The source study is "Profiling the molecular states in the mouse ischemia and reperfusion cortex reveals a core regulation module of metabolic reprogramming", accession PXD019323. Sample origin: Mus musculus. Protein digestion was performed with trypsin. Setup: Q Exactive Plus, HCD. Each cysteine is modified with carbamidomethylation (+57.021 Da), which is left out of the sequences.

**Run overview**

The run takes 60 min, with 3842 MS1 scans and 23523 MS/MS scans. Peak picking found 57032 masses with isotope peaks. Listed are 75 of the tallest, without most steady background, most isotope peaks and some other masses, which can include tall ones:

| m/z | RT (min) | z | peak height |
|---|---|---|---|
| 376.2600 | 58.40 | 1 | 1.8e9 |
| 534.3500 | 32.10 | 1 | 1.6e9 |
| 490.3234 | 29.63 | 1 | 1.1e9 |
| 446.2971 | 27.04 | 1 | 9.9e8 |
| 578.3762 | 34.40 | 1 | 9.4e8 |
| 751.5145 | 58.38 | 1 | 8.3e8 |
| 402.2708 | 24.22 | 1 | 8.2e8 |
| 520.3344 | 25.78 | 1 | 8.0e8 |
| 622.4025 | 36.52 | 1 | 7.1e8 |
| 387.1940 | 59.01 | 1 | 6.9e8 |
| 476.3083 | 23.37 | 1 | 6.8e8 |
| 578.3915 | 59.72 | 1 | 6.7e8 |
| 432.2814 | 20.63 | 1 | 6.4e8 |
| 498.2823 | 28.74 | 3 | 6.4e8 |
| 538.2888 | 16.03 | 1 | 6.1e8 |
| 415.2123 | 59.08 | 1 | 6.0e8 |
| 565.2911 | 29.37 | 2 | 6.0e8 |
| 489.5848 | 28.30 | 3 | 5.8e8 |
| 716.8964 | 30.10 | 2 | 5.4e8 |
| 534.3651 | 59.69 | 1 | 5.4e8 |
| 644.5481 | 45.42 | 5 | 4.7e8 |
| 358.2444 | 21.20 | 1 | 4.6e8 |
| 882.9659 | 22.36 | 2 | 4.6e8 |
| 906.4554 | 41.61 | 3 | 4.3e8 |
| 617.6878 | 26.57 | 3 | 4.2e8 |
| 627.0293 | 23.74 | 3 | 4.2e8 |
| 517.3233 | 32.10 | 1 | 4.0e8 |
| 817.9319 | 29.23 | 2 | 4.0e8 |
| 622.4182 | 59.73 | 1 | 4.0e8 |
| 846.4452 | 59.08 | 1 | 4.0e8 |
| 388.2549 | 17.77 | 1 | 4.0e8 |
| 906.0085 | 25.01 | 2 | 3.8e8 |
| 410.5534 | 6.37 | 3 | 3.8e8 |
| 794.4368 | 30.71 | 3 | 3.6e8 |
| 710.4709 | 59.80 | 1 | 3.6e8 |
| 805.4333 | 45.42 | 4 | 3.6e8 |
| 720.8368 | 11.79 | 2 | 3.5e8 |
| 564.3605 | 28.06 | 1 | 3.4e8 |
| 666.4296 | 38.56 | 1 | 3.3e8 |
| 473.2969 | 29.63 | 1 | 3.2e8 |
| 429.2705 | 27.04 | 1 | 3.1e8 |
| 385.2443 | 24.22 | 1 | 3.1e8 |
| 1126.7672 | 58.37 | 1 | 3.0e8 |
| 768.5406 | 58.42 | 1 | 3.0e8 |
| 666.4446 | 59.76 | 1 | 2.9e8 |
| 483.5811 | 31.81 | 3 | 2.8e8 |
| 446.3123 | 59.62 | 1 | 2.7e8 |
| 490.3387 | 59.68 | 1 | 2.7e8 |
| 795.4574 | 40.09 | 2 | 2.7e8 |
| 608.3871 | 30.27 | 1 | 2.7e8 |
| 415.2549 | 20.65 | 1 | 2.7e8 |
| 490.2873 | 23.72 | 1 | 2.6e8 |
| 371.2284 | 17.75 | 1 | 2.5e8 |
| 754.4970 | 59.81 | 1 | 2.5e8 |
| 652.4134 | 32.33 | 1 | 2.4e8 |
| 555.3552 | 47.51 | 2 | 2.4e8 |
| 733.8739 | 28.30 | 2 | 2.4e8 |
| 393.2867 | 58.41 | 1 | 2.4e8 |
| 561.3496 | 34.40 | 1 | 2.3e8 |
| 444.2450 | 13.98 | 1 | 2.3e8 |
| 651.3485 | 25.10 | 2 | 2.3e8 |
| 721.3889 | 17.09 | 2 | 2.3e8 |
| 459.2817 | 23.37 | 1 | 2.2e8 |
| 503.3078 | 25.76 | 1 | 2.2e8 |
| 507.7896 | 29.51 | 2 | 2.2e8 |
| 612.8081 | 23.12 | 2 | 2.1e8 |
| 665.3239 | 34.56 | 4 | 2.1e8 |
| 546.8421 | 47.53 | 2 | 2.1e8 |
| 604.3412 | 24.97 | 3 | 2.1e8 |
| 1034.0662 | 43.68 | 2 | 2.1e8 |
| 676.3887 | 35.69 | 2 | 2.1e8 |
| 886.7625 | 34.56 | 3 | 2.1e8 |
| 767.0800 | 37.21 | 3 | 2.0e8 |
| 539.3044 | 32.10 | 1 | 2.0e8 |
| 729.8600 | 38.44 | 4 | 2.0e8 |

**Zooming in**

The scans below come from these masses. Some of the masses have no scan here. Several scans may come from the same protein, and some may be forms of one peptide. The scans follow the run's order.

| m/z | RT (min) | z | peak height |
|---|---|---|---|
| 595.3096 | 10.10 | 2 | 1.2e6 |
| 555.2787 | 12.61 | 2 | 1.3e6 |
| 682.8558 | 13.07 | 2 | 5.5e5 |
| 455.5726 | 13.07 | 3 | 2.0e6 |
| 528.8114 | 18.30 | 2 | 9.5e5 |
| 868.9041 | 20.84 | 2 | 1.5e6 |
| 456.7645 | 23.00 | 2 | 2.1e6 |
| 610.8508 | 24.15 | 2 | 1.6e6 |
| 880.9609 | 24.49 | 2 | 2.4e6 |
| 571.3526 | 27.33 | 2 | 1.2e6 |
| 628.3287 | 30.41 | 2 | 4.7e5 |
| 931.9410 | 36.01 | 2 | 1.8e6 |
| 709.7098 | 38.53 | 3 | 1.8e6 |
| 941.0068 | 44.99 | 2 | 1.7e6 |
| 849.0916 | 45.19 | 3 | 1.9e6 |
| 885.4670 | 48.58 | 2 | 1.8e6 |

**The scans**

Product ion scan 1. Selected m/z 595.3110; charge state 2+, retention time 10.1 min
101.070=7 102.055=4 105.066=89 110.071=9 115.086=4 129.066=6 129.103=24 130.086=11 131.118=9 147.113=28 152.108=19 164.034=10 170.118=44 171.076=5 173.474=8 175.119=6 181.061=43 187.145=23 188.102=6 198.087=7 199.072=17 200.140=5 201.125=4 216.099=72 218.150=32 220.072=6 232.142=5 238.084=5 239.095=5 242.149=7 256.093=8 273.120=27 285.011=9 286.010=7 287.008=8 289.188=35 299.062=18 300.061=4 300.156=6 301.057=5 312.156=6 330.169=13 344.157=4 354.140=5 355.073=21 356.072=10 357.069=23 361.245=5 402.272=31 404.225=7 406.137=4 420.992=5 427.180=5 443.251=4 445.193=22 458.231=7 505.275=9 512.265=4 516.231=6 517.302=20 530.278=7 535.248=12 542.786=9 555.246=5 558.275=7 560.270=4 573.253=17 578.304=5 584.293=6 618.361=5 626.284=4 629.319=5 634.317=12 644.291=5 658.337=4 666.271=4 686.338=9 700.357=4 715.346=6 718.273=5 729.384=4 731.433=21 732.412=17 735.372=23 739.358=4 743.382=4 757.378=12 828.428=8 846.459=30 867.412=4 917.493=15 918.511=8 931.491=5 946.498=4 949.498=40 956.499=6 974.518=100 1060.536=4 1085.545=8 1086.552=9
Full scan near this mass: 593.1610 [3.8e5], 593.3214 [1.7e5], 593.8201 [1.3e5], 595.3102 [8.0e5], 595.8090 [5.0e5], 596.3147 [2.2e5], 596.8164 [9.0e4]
Possible peptides: {"SQGADK[hydroxyisobutyryl]DLAAK": "fairly confident"}
Protein: Microtubule-actin cross-linking factor 1, isoforms 1/2/3/4 (Macf1, Q9QXZ0)
Marked peaks:
| m/z | ion |
|---|---|
| 101.070 | imm. Q |
| 129.103 | y1-18 |
| 130.086 | y1-17 |
| 147.113 | y1 |
| 188.102 | a2 |
| 198.087 | b2-18 |
| 199.072 | b2-17 |
| 200.140 | y2-18 |
| 201.125 | y2-17 |
| 216.099 | b2 |
| 218.150 | y2 |
| 256.093 | b3-17 |
| 273.120 | b3 |
| 289.188 | y3 |
| 300.156 | internal DLA |
| 344.157 | b4 |
| 402.272 | y4 |
| 443.251 | internal K[hydroxyisobutyryl]DL |
| 445.193 | internal DK[hydroxyisobutyryl]D |
| 516.231 | internal ADK[hydroxyisobutyryl]D |
| 517.302 | y5 |
| 542.786 | y10-18^2 |
| 558.275 | internal DK[hydroxyisobutyryl]DL |
| 731.433 | y6 |
| 846.459 | y7 |
| 917.493 | y8 |
| 956.499 | y9-18 |
| 974.518 | y9 |
| 1085.545 | y10-17 |
| 1086.552 | y10-17 iso1 |

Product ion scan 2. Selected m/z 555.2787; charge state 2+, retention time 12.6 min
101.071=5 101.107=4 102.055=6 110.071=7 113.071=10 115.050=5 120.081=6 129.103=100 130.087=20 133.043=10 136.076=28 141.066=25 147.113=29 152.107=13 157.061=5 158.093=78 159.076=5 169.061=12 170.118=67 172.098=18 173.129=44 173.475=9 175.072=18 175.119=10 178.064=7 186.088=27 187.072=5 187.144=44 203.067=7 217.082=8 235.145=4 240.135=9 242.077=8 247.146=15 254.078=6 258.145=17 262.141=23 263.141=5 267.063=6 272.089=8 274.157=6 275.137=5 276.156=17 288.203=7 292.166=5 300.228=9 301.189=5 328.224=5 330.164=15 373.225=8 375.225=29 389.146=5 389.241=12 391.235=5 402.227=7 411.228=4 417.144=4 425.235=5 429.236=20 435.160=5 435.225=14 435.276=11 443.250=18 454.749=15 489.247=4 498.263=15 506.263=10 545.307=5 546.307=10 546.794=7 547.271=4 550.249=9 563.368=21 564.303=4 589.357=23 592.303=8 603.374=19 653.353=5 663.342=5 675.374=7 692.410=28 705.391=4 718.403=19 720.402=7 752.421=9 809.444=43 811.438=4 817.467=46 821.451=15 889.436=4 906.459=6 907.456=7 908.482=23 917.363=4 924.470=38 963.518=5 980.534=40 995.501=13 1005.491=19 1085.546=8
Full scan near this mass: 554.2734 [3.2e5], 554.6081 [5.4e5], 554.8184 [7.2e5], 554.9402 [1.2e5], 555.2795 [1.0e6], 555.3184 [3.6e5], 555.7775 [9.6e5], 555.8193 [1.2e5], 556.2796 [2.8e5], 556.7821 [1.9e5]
Possible peptides: {"NADGYK[hydroxyisobutyryl]LDK": "fairly confident"}
Protein: Eukaryotic translation initiation factor 3 subunit B (Eif3b, Q8JZQ9)
Marked peaks:
| m/z | ion |
|---|---|
| 101.107 | imm. K |
| 129.103 | y1-18 |
| 130.087 | y1-17 |
| 136.076 | imm. Y |
| 147.113 | y1 |
| 158.093 | a2 |
| 169.061 | b2-17 |
| 186.088 | b2 |
| 262.141 | y2 |
| 375.225 | y3 |
| 435.225 | internal GYK[hydroxyisobutyryl] |
| 443.250 | internal K[hydroxyisobutyryl]LD |
| 489.247 | y8-18^2 |
| 550.249 | internal DGYK[hydroxyisobutyryl] |
| 589.357 | y4 |
| 752.421 | y5 |
| 809.444 | y6 |
| 906.459 | y7-18 |
| 907.456 | y7-18 iso1 |
| 924.470 | y7 |
| 995.501 | y8 |

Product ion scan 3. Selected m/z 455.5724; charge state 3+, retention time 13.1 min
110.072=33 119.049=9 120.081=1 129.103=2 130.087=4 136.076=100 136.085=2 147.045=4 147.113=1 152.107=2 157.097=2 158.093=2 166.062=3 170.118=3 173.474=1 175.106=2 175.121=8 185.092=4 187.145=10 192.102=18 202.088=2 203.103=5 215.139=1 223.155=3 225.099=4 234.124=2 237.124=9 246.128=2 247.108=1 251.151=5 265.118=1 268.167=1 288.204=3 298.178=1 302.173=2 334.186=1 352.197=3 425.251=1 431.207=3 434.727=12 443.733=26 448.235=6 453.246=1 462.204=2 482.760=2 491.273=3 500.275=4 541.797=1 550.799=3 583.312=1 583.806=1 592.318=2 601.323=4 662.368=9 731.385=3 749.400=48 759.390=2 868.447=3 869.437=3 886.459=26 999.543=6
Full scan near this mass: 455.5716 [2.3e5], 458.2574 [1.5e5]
Possible peptides: {"YTTLHSK[hydroxyisobutyryl]CIR": "fairly confident"}
Protein: Microtubule-actin cross-linking factor 1, isoforms 1/2/3/4 (Macf1, Q9QXZ0)
Marked peaks:
| m/z | ion |
|---|---|
| 110.072 | imm. H |
| 136.076 | imm. Y |
| 158.093 | y1-17 |
| 175.106 | internal TT-28 |
| 175.121 | y1 |
| 185.092 | internal TT-18 |
| 187.145 | internal TL-28 |
| 203.103 | internal TT |
| 215.139 | internal TL |
| 223.155 | internal LH-28 |
| 225.099 | internal HS |
| 237.124 | a2 |
| 247.108 | b2-18 |
| 251.151 | internal LH |
| 265.118 | b2 |
| 288.204 | y2 |
| 302.173 | internal SK[hydroxyisobutyryl] |
| 334.186 | internal TLH-18 |
| 352.197 | internal TLH |
| 431.207 | y3-17 |
| 434.727 | y6-18^2 |
| 443.733 | y6^2 |
| 448.235 | y3 |
| 453.246 | internal TTLH |
| 462.204 | internal SK[hydroxyisobutyryl]C |
| 491.273 | y7-18^2 |
| 500.275 | y7^2 |
| 541.797 | y8-18^2 |
| 550.799 | y8^2 |
| 592.318 | y9-18^2 |
| 601.323 | y9^2 |
| 662.368 | y4 |
| 731.385 | y5-18 |
| 749.400 | y5 |
| 868.447 | y6-18 |
| 869.437 | y6-17 |
| 886.459 | y6 |
| 999.543 | y7 |

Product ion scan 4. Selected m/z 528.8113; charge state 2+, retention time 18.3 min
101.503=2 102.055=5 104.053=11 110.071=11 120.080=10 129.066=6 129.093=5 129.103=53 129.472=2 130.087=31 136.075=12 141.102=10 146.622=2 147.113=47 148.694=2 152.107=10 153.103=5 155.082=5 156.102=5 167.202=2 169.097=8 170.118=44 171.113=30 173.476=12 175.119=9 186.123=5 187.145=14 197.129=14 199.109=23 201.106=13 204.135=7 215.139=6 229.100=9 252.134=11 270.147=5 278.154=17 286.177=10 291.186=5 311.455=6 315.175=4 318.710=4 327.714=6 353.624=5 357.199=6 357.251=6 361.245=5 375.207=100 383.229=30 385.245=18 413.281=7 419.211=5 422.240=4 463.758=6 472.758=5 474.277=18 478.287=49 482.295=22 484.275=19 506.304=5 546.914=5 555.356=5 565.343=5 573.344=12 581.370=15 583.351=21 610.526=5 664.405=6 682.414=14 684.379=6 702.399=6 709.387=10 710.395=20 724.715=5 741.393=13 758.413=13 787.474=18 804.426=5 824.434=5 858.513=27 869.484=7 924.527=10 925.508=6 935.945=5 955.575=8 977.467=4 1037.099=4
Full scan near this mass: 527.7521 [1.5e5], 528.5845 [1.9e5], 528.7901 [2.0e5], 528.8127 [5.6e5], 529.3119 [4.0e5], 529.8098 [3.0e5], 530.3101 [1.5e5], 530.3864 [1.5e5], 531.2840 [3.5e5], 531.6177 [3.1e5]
Possible peptides: {"TPAK[hydroxyisobutyryl]VVPMK": "fairly confident"}
Protein: Nucleolin (Ncl, P09405)
Marked peaks:
| m/z | ion |
|---|---|
| 104.053 | imm. M |
| 129.103 | y1-18 |
| 130.087 | y1-17 |
| 141.102 | internal PA-28 |
| 147.113 | y1 |
| 169.097 | internal PA |
| 171.113 | a2 |
| 197.129 | internal VP |
| 199.109 | b2 |
| 201.106 | internal PM-28 |
| 229.100 | internal PM |
| 252.134 | b3-18 |
| 270.147 | b3 |
| 278.154 | y2 |
| 286.177 | internal AK[hydroxyisobutyryl] |
| 357.199 | y3-18 |
| 375.207 | y3 |
| 383.229 | internal PAK[hydroxyisobutyryl] |
| 385.245 | internal AK[hydroxyisobutyryl]V |
| 474.277 | y4 |
| 478.287 | y8^2 |
| 482.295 | internal PAK[hydroxyisobutyryl]V |
| 484.275 | b4 |
| 573.344 | y5 |
| 581.370 | internal PAK[hydroxyisobutyryl]VV |
| 583.351 | b5 |
| 664.405 | b6-18 |
| 682.414 | b6 |
| 787.474 | y6 |
| 858.513 | y7 |
| 955.575 | y8 |

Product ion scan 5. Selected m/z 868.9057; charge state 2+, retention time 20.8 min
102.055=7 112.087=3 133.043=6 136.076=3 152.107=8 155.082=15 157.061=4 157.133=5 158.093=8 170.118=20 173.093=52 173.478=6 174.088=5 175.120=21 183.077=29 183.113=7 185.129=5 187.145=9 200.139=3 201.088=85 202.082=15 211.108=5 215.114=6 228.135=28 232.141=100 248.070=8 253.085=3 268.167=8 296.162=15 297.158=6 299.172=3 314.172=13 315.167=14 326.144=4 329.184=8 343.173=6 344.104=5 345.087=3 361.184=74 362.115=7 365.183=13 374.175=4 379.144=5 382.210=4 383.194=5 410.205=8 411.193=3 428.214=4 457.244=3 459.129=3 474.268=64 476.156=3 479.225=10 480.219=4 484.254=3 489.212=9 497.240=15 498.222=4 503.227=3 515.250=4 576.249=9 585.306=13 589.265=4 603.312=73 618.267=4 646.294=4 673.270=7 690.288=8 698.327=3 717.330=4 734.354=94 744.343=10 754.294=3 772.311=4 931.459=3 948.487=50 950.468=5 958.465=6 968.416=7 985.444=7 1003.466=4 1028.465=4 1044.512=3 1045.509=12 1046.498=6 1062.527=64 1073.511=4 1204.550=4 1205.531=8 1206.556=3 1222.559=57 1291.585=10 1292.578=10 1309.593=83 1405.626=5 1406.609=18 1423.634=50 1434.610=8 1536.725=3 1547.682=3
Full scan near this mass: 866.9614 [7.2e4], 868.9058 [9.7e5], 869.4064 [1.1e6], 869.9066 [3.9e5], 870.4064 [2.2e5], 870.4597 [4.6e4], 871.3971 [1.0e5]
Possible peptides: {"EALNSCNK[hydroxyisobutyryl]MEIEGR": "fairly confident"}
Protein: Nucleolin (Ncl, P09405)
Marked peaks:
| m/z | ion |
|---|---|
| 102.055 | a1 |
| 112.087 | imm. R-17 |
| 133.043 | imm. C(cam) |
| 157.133 | internal AL-28 |
| 158.093 | y1-17 |
| 173.093 | a2 |
| 174.088 | internal NS-28 |
| 175.120 | y1 |
| 183.077 | b2-18 |
| 185.129 | internal AL |
| 200.139 | internal LN-28 |
| 201.088 | b2 |
| 202.082 | internal NS |
| 215.114 | y2-17 |
| 228.135 | internal LN |
| 232.141 | y2 |
| 248.070 | internal SC |
| 296.162 | b3-18 |
| 297.158 | internal LNS-18 |
| 299.172 | internal ALN |
| 314.172 | b3 |
| 315.167 | internal LNS |
| 329.184 | internal NK[hydroxyisobutyryl] |
| 343.173 | y3-18 |
| 344.104 | internal NSC-18 |
| 361.184 | y3 |
| 362.115 | internal NSC |
| 374.175 | internal MEI |
| 410.205 | b4-18 |
| 411.193 | b4-17 |
| 428.214 | b4 |
| 457.244 | y4-17 |
| 474.268 | y4 |
| 476.156 | internal NSCN |
| 489.212 | internal CNK[hydroxyisobutyryl] |
| 497.240 | b5-18 |
| 498.222 | b5-17 |
| 515.250 | b5 |
| 576.249 | internal SCNK[hydroxyisobutyryl] |
| 585.306 | y5-18 |
| 589.265 | internal NK[hydroxyisobutyryl]ME |
| 603.312 | y5 |
| 646.294 | y10-18^2 |
| 717.330 | y6-17 |
| 734.354 | y6 |
| 931.459 | y7-17 |
| 948.487 | y7 |
| 985.444 | b8-18 |
| 1044.512 | y8-18 |
| 1045.509 | y8-17 |
| 1062.527 | y8 |
| 1204.550 | y9-18 |
| 1205.531 | y9-17 |
| 1222.559 | y9 |
| 1291.585 | y10-18 |
| 1292.578 | y10-18 iso1 |
| 1309.593 | y10 |
| 1405.626 | y11-18 |
| 1406.609 | y11-17 |
| 1423.634 | y11 |
| 1536.725 | y12 |

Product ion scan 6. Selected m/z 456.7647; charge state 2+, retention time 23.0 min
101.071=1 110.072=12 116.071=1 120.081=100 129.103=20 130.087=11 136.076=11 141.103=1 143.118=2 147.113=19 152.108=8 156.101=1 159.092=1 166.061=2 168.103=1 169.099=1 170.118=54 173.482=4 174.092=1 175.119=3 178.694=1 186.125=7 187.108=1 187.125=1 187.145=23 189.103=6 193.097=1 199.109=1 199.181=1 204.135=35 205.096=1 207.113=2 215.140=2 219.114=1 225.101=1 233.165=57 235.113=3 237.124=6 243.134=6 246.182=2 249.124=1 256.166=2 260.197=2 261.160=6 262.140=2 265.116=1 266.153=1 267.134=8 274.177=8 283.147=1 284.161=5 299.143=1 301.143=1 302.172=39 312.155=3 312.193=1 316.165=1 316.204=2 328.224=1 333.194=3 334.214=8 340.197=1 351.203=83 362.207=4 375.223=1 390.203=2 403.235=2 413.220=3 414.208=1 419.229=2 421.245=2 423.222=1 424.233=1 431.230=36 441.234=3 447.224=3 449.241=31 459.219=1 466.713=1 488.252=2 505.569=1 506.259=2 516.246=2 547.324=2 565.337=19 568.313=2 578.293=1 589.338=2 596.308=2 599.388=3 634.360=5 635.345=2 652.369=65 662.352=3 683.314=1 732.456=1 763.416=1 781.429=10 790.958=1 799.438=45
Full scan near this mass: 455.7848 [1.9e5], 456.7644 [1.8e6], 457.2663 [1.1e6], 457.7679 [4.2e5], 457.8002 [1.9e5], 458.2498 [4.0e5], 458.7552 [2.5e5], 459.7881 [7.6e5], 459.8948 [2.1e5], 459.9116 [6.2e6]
Possible peptides: {"IFSK[hydroxyisobutyryl]FGK": "fairly confident"}
Protein: Eukaryotic translation initiation factor 3 subunit B (Eif3b, Q8JZQ9)
Marked peaks:
| m/z | ion |
|---|---|
| 120.081 | imm. F |
| 129.103 | y1-18 |
| 130.087 | y1-17 |
| 147.113 | y1 |
| 186.125 | y2-18 |
| 187.108 | y2-17 |
| 204.135 | y2 |
| 205.096 | internal FG |
| 233.165 | a2 |
| 261.160 | b2 |
| 274.177 | internal SK[hydroxyisobutyryl]-28 |
| 284.161 | internal SK[hydroxyisobutyryl]-18 |
| 302.172 | internal SK[hydroxyisobutyryl] |
| 333.194 | y3-18 |
| 334.214 | internal K[hydroxyisobutyryl]F-28 |
| 351.203 | y3 |
| 362.207 | internal K[hydroxyisobutyryl]F |
| 419.229 | internal K[hydroxyisobutyryl]FG |
| 431.230 | internal FSK[hydroxyisobutyryl]-18 |
| 449.241 | internal FSK[hydroxyisobutyryl] |
| 506.259 | internal SK[hydroxyisobutyryl]FG |
| 547.324 | y4-18 |
| 565.337 | y4 |
| 596.308 | internal FSK[hydroxyisobutyryl]F |
| 634.360 | y5-18 |
| 635.345 | y5-17 |
| 652.369 | y5 |
| 781.429 | y6-18 |
| 799.438 | y6 |

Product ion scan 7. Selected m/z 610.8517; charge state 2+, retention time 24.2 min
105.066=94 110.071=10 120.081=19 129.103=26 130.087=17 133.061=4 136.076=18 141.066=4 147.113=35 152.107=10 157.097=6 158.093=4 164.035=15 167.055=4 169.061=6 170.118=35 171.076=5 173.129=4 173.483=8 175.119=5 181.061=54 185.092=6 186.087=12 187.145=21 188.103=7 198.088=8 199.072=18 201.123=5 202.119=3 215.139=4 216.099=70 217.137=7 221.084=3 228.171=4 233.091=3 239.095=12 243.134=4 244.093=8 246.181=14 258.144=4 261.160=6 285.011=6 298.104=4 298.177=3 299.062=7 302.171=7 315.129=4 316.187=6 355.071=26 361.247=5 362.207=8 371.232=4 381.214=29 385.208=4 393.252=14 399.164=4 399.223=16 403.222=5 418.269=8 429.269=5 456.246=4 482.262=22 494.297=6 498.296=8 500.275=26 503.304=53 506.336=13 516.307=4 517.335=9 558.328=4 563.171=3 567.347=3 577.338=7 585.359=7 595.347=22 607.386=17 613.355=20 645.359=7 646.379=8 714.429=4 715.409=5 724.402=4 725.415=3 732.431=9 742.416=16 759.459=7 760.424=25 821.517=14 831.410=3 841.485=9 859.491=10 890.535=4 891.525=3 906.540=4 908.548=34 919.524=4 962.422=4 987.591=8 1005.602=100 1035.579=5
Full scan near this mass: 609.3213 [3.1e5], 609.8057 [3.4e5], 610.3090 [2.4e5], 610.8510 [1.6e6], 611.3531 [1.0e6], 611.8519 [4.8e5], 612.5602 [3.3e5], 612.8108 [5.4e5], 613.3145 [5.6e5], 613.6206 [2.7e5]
Possible peptides: {"SQPSK[hydroxyisobutyryl]TLFVK": "fairly confident"}
Protein: Nucleolin (Ncl, P09405)
Marked peaks:
| m/z | ion |
|---|---|
| 120.081 | imm. F |
| 129.103 | y1-18 |
| 130.087 | y1-17 |
| 147.113 | y1 |
| 188.103 | a2 |
| 198.088 | b2-18 |
| 199.072 | b2-17 |
| 216.099 | b2 |
| 228.171 | y2-18 |
| 246.181 | y2 |
| 362.207 | internal TLF |
| 381.214 | internal PSK[hydroxyisobutyryl]-18 |
| 385.208 | internal SK[hydroxyisobutyryl]T-18 |
| 393.252 | y3 |
| 399.223 | internal PSK[hydroxyisobutyryl] |
| 403.222 | internal SK[hydroxyisobutyryl]T |
| 429.269 | internal K[hydroxyisobutyryl]TL |
| 494.297 | y8-18^2 |
| 500.275 | internal PSK[hydroxyisobutyryl]T |
| 503.304 | y8^2 |
| 506.336 | y4 |
| 516.307 | internal SK[hydroxyisobutyryl]TL |
| 558.328 | y9-18^2 |
| 607.386 | y5 |
| 613.355 | internal PSK[hydroxyisobutyryl]TL |
| 760.424 | internal PSK[hydroxyisobutyryl]TLF |
| 821.517 | y6 |
| 890.535 | y7-18 |
| 891.525 | y7-17 |
| 908.548 | y7 |
| 987.591 | y8-18 |
| 1005.602 | y8 |

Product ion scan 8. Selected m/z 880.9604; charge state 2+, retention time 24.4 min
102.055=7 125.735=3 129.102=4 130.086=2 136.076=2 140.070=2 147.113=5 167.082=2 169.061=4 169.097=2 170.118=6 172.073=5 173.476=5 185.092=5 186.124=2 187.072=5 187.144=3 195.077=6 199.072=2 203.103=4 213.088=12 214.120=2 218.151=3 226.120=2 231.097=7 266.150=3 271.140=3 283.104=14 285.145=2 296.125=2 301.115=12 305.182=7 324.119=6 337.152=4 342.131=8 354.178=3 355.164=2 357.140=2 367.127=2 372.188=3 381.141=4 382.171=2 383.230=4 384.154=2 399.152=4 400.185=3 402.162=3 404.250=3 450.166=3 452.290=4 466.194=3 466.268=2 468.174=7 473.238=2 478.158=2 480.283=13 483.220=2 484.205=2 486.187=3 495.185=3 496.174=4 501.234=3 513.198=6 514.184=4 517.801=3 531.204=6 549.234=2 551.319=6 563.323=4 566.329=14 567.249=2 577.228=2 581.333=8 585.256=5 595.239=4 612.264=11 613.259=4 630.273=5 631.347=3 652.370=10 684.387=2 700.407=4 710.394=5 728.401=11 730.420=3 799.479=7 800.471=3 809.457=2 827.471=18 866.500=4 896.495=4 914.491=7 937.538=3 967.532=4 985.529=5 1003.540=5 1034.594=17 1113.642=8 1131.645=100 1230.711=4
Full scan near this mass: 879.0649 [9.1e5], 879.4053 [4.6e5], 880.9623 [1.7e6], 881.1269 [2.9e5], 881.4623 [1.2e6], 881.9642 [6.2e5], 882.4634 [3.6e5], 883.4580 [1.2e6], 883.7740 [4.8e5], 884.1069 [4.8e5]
Possible peptides: {"ETEGNVPPAK[hydroxyisobutyryl]TFVSAK": "fairly confident"}
Protein: Microtubule-actin cross-linking factor 1, isoforms 1/2/3/4 (Macf1, Q9QXZ0)
Marked peaks:
| m/z | ion |
|---|---|
| 102.055 | a1 |
| 129.102 | y1-18 |
| 130.086 | y1-17 |
| 147.113 | y1 |
| 169.061 | internal EG-18 |
| 169.097 | internal PA |
| 172.073 | internal GN |
| 186.124 | internal NV-28 |
| 187.072 | internal EG |
| 203.103 | a2 |
| 213.088 | b2-18 |
| 214.120 | internal NV |
| 218.151 | y2 |
| 231.097 | b2 |
| 266.150 | internal PPA |
| 271.140 | internal GNV |
| 283.104 | internal EGN-18 |
| 301.115 | internal EGN |
| 305.182 | y3 |
| 342.131 | b3-18 |
| 383.230 | internal PAK[hydroxyisobutyryl] |
| 399.152 | b4-18 |
| 400.185 | internal EGNV |
| 402.162 | internal TEGN |
| 404.250 | y4 |
| 480.283 | internal PPAK[hydroxyisobutyryl] |
| 513.198 | b5-18 |
| 514.184 | b5-17 |
| 517.801 | y9^2 |
| 531.204 | b5 |
| 551.319 | y5 |
| 566.329 | y10^2 |
| 581.333 | internal PPAK[hydroxyisobutyryl]T |
| 612.264 | b6-18 |
| 630.273 | b6 |
| 631.347 | internal PAK[hydroxyisobutyryl]TF |
| 652.370 | y6 |
| 728.401 | internal PPAK[hydroxyisobutyryl]TF |
| 730.420 | internal PAK[hydroxyisobutyryl]TFV |
| 866.500 | y7 |
| 937.538 | y8 |
| 1034.594 | y9 |
| 1113.642 | y10-18 |
| 1131.645 | y10 |
| 1230.711 | y11 |

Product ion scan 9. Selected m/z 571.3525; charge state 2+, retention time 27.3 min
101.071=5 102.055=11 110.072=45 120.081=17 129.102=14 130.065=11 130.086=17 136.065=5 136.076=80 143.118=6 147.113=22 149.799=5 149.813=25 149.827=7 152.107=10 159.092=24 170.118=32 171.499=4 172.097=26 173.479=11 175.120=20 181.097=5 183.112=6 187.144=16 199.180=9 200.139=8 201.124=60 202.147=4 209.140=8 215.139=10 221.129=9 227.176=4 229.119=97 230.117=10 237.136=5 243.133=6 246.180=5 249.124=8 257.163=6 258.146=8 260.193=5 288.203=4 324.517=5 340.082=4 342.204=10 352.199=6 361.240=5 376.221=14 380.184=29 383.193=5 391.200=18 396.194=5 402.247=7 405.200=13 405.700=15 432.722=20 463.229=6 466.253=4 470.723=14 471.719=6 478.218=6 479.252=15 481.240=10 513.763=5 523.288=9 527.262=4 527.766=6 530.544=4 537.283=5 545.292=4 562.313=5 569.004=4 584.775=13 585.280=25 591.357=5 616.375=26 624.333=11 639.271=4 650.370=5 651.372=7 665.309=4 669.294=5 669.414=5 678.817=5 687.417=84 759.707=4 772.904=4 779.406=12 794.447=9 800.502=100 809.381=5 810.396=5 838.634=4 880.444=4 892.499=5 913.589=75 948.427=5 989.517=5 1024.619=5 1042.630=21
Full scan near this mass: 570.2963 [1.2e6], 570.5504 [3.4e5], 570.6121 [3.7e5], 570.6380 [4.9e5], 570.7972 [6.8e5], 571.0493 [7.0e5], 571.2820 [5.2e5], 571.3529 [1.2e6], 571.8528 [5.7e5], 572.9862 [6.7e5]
Possible peptides: {"VEILAK[hydroxyisobutyryl]NLR": "fairly confident"}
Protein: Phosphatidylinositol 3,4,5-trisphosphate-dependent Rac exchanger 1 protein (Prex1, Q69ZK0)
Marked peaks:
| m/z | ion |
|---|---|
| 102.055 | imm. E |
| 175.120 | y1 |
| 201.124 | a2 |
| 229.119 | b2 |
| 288.203 | y2 |
| 342.204 | b3 |
| 402.247 | y3 |
| 616.375 | y4 |
| 687.417 | y5 |
| 800.502 | y6 |
| 913.589 | y7 |
| 1024.619 | y8-18 |
| 1042.630 | y8 |

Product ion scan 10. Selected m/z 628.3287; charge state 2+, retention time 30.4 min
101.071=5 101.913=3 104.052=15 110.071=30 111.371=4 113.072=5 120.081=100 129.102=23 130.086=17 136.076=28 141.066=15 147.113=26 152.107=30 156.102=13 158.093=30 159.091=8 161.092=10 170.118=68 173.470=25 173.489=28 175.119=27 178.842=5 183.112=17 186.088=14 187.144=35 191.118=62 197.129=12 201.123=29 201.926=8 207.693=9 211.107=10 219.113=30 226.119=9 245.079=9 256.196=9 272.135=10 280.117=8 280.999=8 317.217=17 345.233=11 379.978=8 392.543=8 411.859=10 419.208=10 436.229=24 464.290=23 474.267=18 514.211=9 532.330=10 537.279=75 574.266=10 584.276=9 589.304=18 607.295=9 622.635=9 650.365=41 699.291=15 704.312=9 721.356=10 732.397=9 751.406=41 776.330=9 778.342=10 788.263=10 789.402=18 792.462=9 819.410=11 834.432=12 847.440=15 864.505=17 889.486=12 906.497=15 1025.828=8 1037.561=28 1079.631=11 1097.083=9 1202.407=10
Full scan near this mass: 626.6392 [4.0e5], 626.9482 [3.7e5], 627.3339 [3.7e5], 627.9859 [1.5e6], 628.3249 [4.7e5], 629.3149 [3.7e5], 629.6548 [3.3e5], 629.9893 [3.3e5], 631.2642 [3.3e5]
Possible peptides: {"AFMNNK[hydroxyisobutyryl]FGIK": "fairly confident"}
Protein: Protein diaphanous homolog 1 (Diaph1, O08808)
Marked peaks:
| m/z | ion |
|---|---|
| 104.052 | imm. M |
| 120.081 | imm. F |
| 129.102 | y1-18 |
| 130.086 | y1-17 |
| 147.113 | y1 |
| 191.118 | a2 |
| 219.113 | b2 |
| 317.217 | y3 |
| 464.290 | y4 |
| 574.266 | internal MNNK[hydroxyisobutyryl] |
| 792.462 | y6 |
| 889.486 | y7-17 |
| 906.497 | y7 |
| 1037.561 | y8 |

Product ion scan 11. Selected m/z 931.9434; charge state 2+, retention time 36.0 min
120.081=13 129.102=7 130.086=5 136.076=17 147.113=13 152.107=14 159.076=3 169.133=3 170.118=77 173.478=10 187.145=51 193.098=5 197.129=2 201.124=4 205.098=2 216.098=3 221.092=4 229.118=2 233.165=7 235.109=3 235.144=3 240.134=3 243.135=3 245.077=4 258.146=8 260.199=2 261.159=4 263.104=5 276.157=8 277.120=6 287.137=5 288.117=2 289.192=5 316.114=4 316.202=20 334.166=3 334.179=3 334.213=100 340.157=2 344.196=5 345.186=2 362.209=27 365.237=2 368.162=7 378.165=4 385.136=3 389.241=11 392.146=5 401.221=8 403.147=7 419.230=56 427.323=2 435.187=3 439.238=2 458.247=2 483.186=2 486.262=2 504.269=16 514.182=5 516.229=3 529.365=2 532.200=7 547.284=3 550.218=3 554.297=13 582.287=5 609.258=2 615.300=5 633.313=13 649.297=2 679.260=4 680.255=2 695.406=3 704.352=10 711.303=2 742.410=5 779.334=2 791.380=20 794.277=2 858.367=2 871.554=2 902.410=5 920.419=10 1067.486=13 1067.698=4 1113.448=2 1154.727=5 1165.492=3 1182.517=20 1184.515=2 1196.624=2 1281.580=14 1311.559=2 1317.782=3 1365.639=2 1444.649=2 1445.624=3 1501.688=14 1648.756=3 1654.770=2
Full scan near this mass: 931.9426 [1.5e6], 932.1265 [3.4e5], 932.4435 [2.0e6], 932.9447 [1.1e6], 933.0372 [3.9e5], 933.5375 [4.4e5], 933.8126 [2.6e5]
Possible peptides: {"K[hydroxyisobutyryl]FGYVDFESAEDLEK": "fairly confident"}
Protein: Nucleolin (Ncl, P09405)
Marked peaks:
| m/z | ion |
|---|---|
| 120.081 | imm. F |
| 129.102 | y1-18 |
| 130.086 | y1-17 |
| 136.076 | imm. Y |
| 147.113 | y1 |
| 159.076 | internal SA |
| 187.145 | a1 |
| 193.098 | internal GY-28 |
| 201.124 | internal DL-28 |
| 205.098 | internal FG |
| 221.092 | internal GY |
| 229.118 | internal DL |
| 235.109 | internal DF-28 |
| 243.135 | internal LE |
| 245.077 | internal ED |
| 258.146 | y2-18 |
| 263.104 | internal DF |
| 276.157 | y2 |
| 277.120 | internal FE |
| 288.117 | internal ESA |
| 316.114 | internal AED |
| 334.213 | a2 |
| 344.196 | b2-18 |
| 345.186 | b2-17 |
| 362.209 | b2 |
| 368.162 | internal FGY |
| 378.165 | internal YVD |
| 389.241 | y3 |
| 392.146 | internal DFE |
| 401.221 | b3-18 |
| 403.147 | internal SAED |
| 419.230 | b3 |
| 435.187 | internal GYVD |
| 486.262 | y4-18 |
| 504.269 | y4 |
| 554.297 | a4 |
| 582.287 | b4 |
| 615.300 | y5-18 |
| 633.313 | y5 |
| 704.352 | y6 |
| 791.380 | y7 |
| 902.410 | y8-18 |
| 920.419 | y8 |
| 1067.486 | y9 |
| 1165.492 | y10-17 |
| 1182.517 | y10 |
| 1281.580 | y11 |
| 1444.649 | y12 |
| 1501.688 | y13 |
| 1648.756 | y14 |

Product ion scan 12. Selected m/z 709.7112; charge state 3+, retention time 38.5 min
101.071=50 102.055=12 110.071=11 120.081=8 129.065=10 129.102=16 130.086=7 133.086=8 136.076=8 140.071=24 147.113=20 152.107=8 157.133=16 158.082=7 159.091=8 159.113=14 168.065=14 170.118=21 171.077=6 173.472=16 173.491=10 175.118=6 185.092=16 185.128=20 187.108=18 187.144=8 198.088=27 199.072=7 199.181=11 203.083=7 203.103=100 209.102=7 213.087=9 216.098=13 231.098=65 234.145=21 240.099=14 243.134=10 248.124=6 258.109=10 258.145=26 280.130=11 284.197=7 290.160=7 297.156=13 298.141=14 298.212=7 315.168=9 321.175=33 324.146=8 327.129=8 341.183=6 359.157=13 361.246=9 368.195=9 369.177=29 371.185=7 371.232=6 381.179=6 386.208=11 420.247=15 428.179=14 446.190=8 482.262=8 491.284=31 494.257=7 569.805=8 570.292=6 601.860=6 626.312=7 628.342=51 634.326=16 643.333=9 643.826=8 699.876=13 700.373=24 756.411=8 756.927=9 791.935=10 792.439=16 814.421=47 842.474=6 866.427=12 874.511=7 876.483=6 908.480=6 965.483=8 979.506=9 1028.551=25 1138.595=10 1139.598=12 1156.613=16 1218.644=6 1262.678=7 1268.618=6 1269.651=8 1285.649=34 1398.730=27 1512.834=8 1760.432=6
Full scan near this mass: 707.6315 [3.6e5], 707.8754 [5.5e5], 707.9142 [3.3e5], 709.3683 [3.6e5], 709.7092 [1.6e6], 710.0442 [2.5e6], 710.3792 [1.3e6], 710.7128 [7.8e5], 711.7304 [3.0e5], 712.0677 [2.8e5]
Possible peptides: {"TEQSVALLEQK[hydroxyisobutyryl]WHAVSSK": "fairly confident"}
Protein: Microtubule-actin cross-linking factor 1, isoforms 1/2/3/4 (Macf1, Q9QXZ0)
Marked peaks:
| m/z | ion |
|---|---|
| 101.071 | imm. Q |
| 102.055 | imm. E |
| 110.071 | imm. H |
| 129.102 | y1-18 |
| 130.086 | y1-17 |
| 147.113 | y1 |
| 157.133 | internal AL-28 |
| 159.091 | imm. W |
| 159.113 | internal SV-28 |
| 185.128 | internal AL |
| 187.108 | internal SV |
| 198.088 | internal QS-18 |
| 203.103 | a2 |
| 209.102 | internal HA |
| 213.087 | b2-18 |
| 216.098 | internal QS |
| 231.098 | b2 |
| 234.145 | y2 |
| 240.099 | internal EQ-18 |
| 243.134 | internal LE |
| 258.109 | internal EQ |
| 258.145 | internal SVA |
| 284.197 | internal VAL |
| 297.156 | internal QSV-18 |
| 298.212 | internal ALL |
| 315.168 | internal QSV |
| 321.175 | y3 |
| 324.146 | internal WH |
| 359.157 | b3 |
| 371.232 | internal SVAL |
| 420.247 | y4 |
| 428.179 | b4-18 |
| 446.190 | b4 |
| 491.284 | y5 |
| 569.805 | y9-18^2 |
| 570.292 | y9-17^2 |
| 628.342 | y6 |
| 634.326 | y10-18^2 |
| 643.333 | y10^2 |
| 699.876 | y11^2 |
| 756.411 | y12^2 |
| 791.935 | y13^2 |
| 792.439 | y13^2 iso1 |
| 814.421 | y7 |
| 842.474 | b8 |
| 876.483 | y15-17^2 |
| 1028.551 | y8 |
| 1138.595 | y9-18 |
| 1139.598 | y9-17 |
| 1156.613 | y9 |
| 1268.618 | y10-17 |
| 1285.649 | y10 |
| 1398.730 | y11 |

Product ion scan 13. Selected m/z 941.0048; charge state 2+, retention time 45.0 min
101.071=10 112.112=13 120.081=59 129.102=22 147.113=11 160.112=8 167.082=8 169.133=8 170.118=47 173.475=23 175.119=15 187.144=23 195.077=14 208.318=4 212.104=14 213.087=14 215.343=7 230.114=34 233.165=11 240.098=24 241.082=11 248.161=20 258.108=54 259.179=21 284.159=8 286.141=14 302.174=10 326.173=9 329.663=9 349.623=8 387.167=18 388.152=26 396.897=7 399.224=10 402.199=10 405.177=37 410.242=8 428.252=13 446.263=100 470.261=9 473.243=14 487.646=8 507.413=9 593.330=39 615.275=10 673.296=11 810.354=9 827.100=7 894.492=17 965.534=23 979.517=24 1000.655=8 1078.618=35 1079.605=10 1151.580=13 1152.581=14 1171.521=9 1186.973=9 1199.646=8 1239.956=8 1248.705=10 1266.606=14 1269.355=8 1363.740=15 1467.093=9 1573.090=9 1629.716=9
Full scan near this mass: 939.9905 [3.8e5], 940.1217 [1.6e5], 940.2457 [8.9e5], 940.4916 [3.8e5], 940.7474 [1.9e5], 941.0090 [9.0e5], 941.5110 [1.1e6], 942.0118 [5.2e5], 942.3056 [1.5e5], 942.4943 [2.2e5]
Possible peptides: {"QEFIDGILASK[hydroxyisobutyryl]FPTTK": "fairly confident"}
Protein: Microtubule-actin cross-linking factor 1, isoforms 1/2/3/4 (Macf1, Q9QXZ0)
Marked peaks:
| m/z | ion |
|---|---|
| 101.071 | a1 |
| 120.081 | imm. F |
| 129.102 | y1-18 |
| 147.113 | y1 |
| 230.114 | a2 |
| 240.098 | b2-18 |
| 241.082 | b2-17 |
| 248.161 | y2 |
| 258.108 | b2 |
| 284.159 | internal SK[hydroxyisobutyryl]-18 |
| 286.141 | internal IDG |
| 302.174 | internal SK[hydroxyisobutyryl] |
| 387.167 | b3-18 |
| 388.152 | b3-17 |
| 399.224 | internal IDGI |
| 405.177 | b3 |
| 428.252 | y4-18 |
| 446.263 | y4 |
| 593.330 | y5 |
| 615.275 | b5-18 |
| 894.492 | y7 |
| 965.534 | y8 |
| 1078.618 | y9 |
| 1248.705 | y11 |
| 1363.740 | y12 |

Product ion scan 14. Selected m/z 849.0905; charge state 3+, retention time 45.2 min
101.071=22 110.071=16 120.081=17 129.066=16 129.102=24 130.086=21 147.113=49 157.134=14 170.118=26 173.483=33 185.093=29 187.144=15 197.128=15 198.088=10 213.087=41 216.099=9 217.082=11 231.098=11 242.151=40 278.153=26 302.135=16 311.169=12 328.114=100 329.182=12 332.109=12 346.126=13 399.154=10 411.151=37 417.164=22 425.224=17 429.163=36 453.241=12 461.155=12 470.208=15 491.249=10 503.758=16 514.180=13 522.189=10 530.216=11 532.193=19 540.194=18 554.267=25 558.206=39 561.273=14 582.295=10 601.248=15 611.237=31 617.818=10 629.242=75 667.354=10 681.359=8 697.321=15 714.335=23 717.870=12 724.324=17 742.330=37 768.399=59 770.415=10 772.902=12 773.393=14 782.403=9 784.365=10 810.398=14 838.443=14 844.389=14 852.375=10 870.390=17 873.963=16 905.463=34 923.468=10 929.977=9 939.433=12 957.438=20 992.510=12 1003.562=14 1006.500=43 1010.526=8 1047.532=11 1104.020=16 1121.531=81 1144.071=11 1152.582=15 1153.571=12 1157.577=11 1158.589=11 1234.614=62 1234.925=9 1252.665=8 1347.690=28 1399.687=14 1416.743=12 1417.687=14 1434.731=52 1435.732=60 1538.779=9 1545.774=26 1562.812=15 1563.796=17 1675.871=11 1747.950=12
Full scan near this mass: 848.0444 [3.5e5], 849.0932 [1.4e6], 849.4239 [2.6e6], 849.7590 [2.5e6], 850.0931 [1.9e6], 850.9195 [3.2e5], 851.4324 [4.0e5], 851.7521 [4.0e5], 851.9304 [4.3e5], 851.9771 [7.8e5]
Possible peptides: {"GALPDDTEALQSLIDTHK[hydroxyisobutyryl]EFMK": "fairly confident"}
Protein: Microtubule-actin cross-linking factor 1, isoforms 1/2/3/4 (Macf1, Q9QXZ0)
Marked peaks:
| m/z | ion |
|---|---|
| 101.071 | a2 |
| 110.071 | imm. H |
| 120.081 | imm. F |
| 129.066 | b2 |
| 129.102 | y1-18 |
| 130.086 | y1-17 |
| 147.113 | y1 |
| 185.093 | internal PD-28 |
| 198.088 | internal QS-18 |
| 213.087 | internal PD |
| 216.099 | internal QS |
| 217.082 | internal DT |
| 231.098 | internal TE |
| 242.151 | b3 |
| 278.153 | y2 |
| 302.135 | internal TEA |
| 328.114 | internal PDD |
| 329.182 | internal LQS |
| 332.109 | internal DDT |
| 346.126 | internal DTE |
| 417.164 | internal DTEA |
| 425.224 | y3 |
| 429.163 | internal PDDT |
| 461.155 | internal DDTE |
| 491.249 | internal K[hydroxyisobutyryl]EF |
| 503.758 | y7^2 |
| 554.267 | y4 |
| 558.206 | internal PDDTE |
| 561.273 | y8^2 |
| 582.295 | internal THK[hydroxyisobutyryl]E |
| 617.818 | y9^2 |
| 629.242 | internal PDDTEA |
| 717.870 | y11^2 |
| 768.399 | y5 |
| 772.902 | y12-18^2 |
| 773.393 | y12-17^2 |
| 838.443 | y13^2 |
| 852.375 | b9-18 |
| 870.390 | b9 |
| 873.963 | y14^2 |
| 905.463 | y6 |
| 929.977 | y15-17^2 |
| 1006.500 | y7 |
| 1104.020 | y18^2 |
| 1121.531 | y8 |
| 1234.614 | y9 |
| 1347.690 | y10 |
| 1416.743 | y11-18 |
| 1417.687 | y11-17 |
| 1434.731 | y11 |
| 1435.732 | y11 iso1 |
| 1545.774 | y12-17 |
| 1562.812 | y12 |
| 1675.871 | y13 |

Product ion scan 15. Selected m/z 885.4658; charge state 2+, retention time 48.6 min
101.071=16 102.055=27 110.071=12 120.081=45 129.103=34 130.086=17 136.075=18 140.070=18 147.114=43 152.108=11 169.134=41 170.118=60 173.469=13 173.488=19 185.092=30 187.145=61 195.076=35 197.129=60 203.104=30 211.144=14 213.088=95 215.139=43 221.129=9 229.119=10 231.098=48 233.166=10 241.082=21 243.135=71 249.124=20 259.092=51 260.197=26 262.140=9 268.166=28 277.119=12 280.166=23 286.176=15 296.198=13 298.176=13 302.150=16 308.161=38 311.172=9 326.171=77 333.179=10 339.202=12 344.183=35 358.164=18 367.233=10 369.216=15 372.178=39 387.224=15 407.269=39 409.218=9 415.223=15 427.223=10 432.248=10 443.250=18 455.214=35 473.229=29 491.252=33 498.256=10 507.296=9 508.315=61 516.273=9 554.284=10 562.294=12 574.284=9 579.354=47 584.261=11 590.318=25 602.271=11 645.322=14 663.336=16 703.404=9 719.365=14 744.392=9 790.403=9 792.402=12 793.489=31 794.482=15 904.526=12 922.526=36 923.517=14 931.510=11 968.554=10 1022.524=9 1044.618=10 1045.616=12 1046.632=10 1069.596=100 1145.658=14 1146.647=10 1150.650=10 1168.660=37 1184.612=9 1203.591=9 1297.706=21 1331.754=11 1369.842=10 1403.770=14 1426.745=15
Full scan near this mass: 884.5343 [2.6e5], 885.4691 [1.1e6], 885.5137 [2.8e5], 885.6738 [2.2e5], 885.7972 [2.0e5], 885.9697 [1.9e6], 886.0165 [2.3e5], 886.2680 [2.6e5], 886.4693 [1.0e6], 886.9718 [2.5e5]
Possible peptides: {"ETLEEVFEK[hydroxyisobutyryl]ATFIK": "fairly confident"}
Protein: Nucleolin (Ncl, P09405)
Marked peaks:
| m/z | ion |
|---|---|
| 102.055 | a1 |
| 120.081 | imm. F |
| 129.103 | y1-18 |
| 130.086 | y1-17 |
| 147.114 | y1 |
| 187.145 | internal TL-28 |
| 197.129 | internal TL-18 |
| 203.104 | a2 |
| 213.088 | b2-18 |
| 215.139 | internal TL |
| 221.129 | internal TF-28 |
| 229.119 | internal EV |
| 231.098 | b2 |
| 241.082 | internal EE-18 |
| 243.135 | internal LE |
| 249.124 | internal TF |
| 259.092 | internal EE |
| 260.197 | y2 |
| 277.119 | internal FE |
| 286.176 | internal K[hydroxyisobutyryl]A |
| 326.171 | b3-18 |
| 344.183 | b3 |
| 358.164 | internal EEV |
| 369.216 | internal K[hydroxyisobutyryl]AT-18 |
| 372.178 | internal LEE |
| 387.224 | internal K[hydroxyisobutyryl]AT |
| 407.269 | y3 |
| 415.223 | internal EK[hydroxyisobutyryl]A |
| 455.214 | b4-18 |
| 473.229 | b4 |
| 491.252 | internal FEK[hydroxyisobutyryl] |
| 508.315 | y4 |
| 562.294 | internal FEK[hydroxyisobutyryl]A |
| 579.354 | y5 |
| 584.261 | b5-18 |
| 590.318 | internal VFEK[hydroxyisobutyryl] |
| 602.271 | b5 |
| 793.489 | y6 |
| 904.526 | y7-18 |
| 922.526 | y7 |
| 1069.596 | y8 |
| 1150.650 | y9-18 |
| 1168.660 | y9 |
| 1297.706 | y10 |
| 1426.745 | y11 |

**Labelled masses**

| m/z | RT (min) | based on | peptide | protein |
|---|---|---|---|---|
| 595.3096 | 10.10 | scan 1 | SQGADK[hydroxyisobutyryl]DLAAK | Macf1 |
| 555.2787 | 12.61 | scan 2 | NADGYK[hydroxyisobutyryl]LDK | Eif3b |
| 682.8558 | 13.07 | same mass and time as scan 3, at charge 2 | YTTLHSK[hydroxyisobutyryl]CIR | Macf1 |
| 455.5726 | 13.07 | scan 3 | YTTLHSK[hydroxyisobutyryl]CIR | Macf1 |
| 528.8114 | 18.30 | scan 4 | TPAK[hydroxyisobutyryl]VVPMK | Ncl |
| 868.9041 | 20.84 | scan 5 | EALNSCNK[hydroxyisobutyryl]MEIEGR | Ncl |
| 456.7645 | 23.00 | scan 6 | IFSK[hydroxyisobutyryl]FGK | Eif3b |
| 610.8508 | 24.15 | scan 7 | SQPSK[hydroxyisobutyryl]TLFVK | Ncl |
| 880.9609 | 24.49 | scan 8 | ETEGNVPPAK[hydroxyisobutyryl]TFVSAK | Macf1 |
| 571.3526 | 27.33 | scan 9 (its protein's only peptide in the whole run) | VEILAK[hydroxyisobutyryl]NLR | Prex1 (rests on one peptide) |
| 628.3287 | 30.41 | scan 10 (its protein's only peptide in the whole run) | AFMNNK[hydroxyisobutyryl]FGIK | Diaph1 (rests on one peptide) |
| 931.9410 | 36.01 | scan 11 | K[hydroxyisobutyryl]FGYVDFESAEDLEK | Ncl |
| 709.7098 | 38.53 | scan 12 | TEQSVALLEQK[hydroxyisobutyryl]WHAVSSK | Macf1 |
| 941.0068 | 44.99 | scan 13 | QEFIDGILASK[hydroxyisobutyryl]FPTTK | Macf1 |
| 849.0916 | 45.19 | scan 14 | GALPDDTEALQSLIDTHK[hydroxyisobutyryl]EFMK | Macf1 |
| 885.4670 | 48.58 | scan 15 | ETLEEVFEK[hydroxyisobutyryl]ATFIK | Ncl |

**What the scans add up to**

- Scans 1, 3, 8, 12, 13 and 14: 6 peptides of Microtubule-actin cross-linking factor 1, isoforms 1/2/3/4 (Macf1, Q9QXZ0). These scans cover residues 3942-3951, 4307-4322, 5918-5928, 6368-6385, 6752-6773 and 7024-7039 of its 7354 residues.
- Scans 2 and 6: 2 peptides of Eukaryotic translation initiation factor 3 subunit B (Eif3b, Q8JZQ9). These scans cover residues 199-205 and 238-246 of its 803 residues.
- Scans 4, 5, 7, 11 and 15: 5 peptides of Nucleolin (Ncl, P09405). These scans cover residues 227-235, 350-364, 501-514, 539-552 and 565-574 of its 707 residues.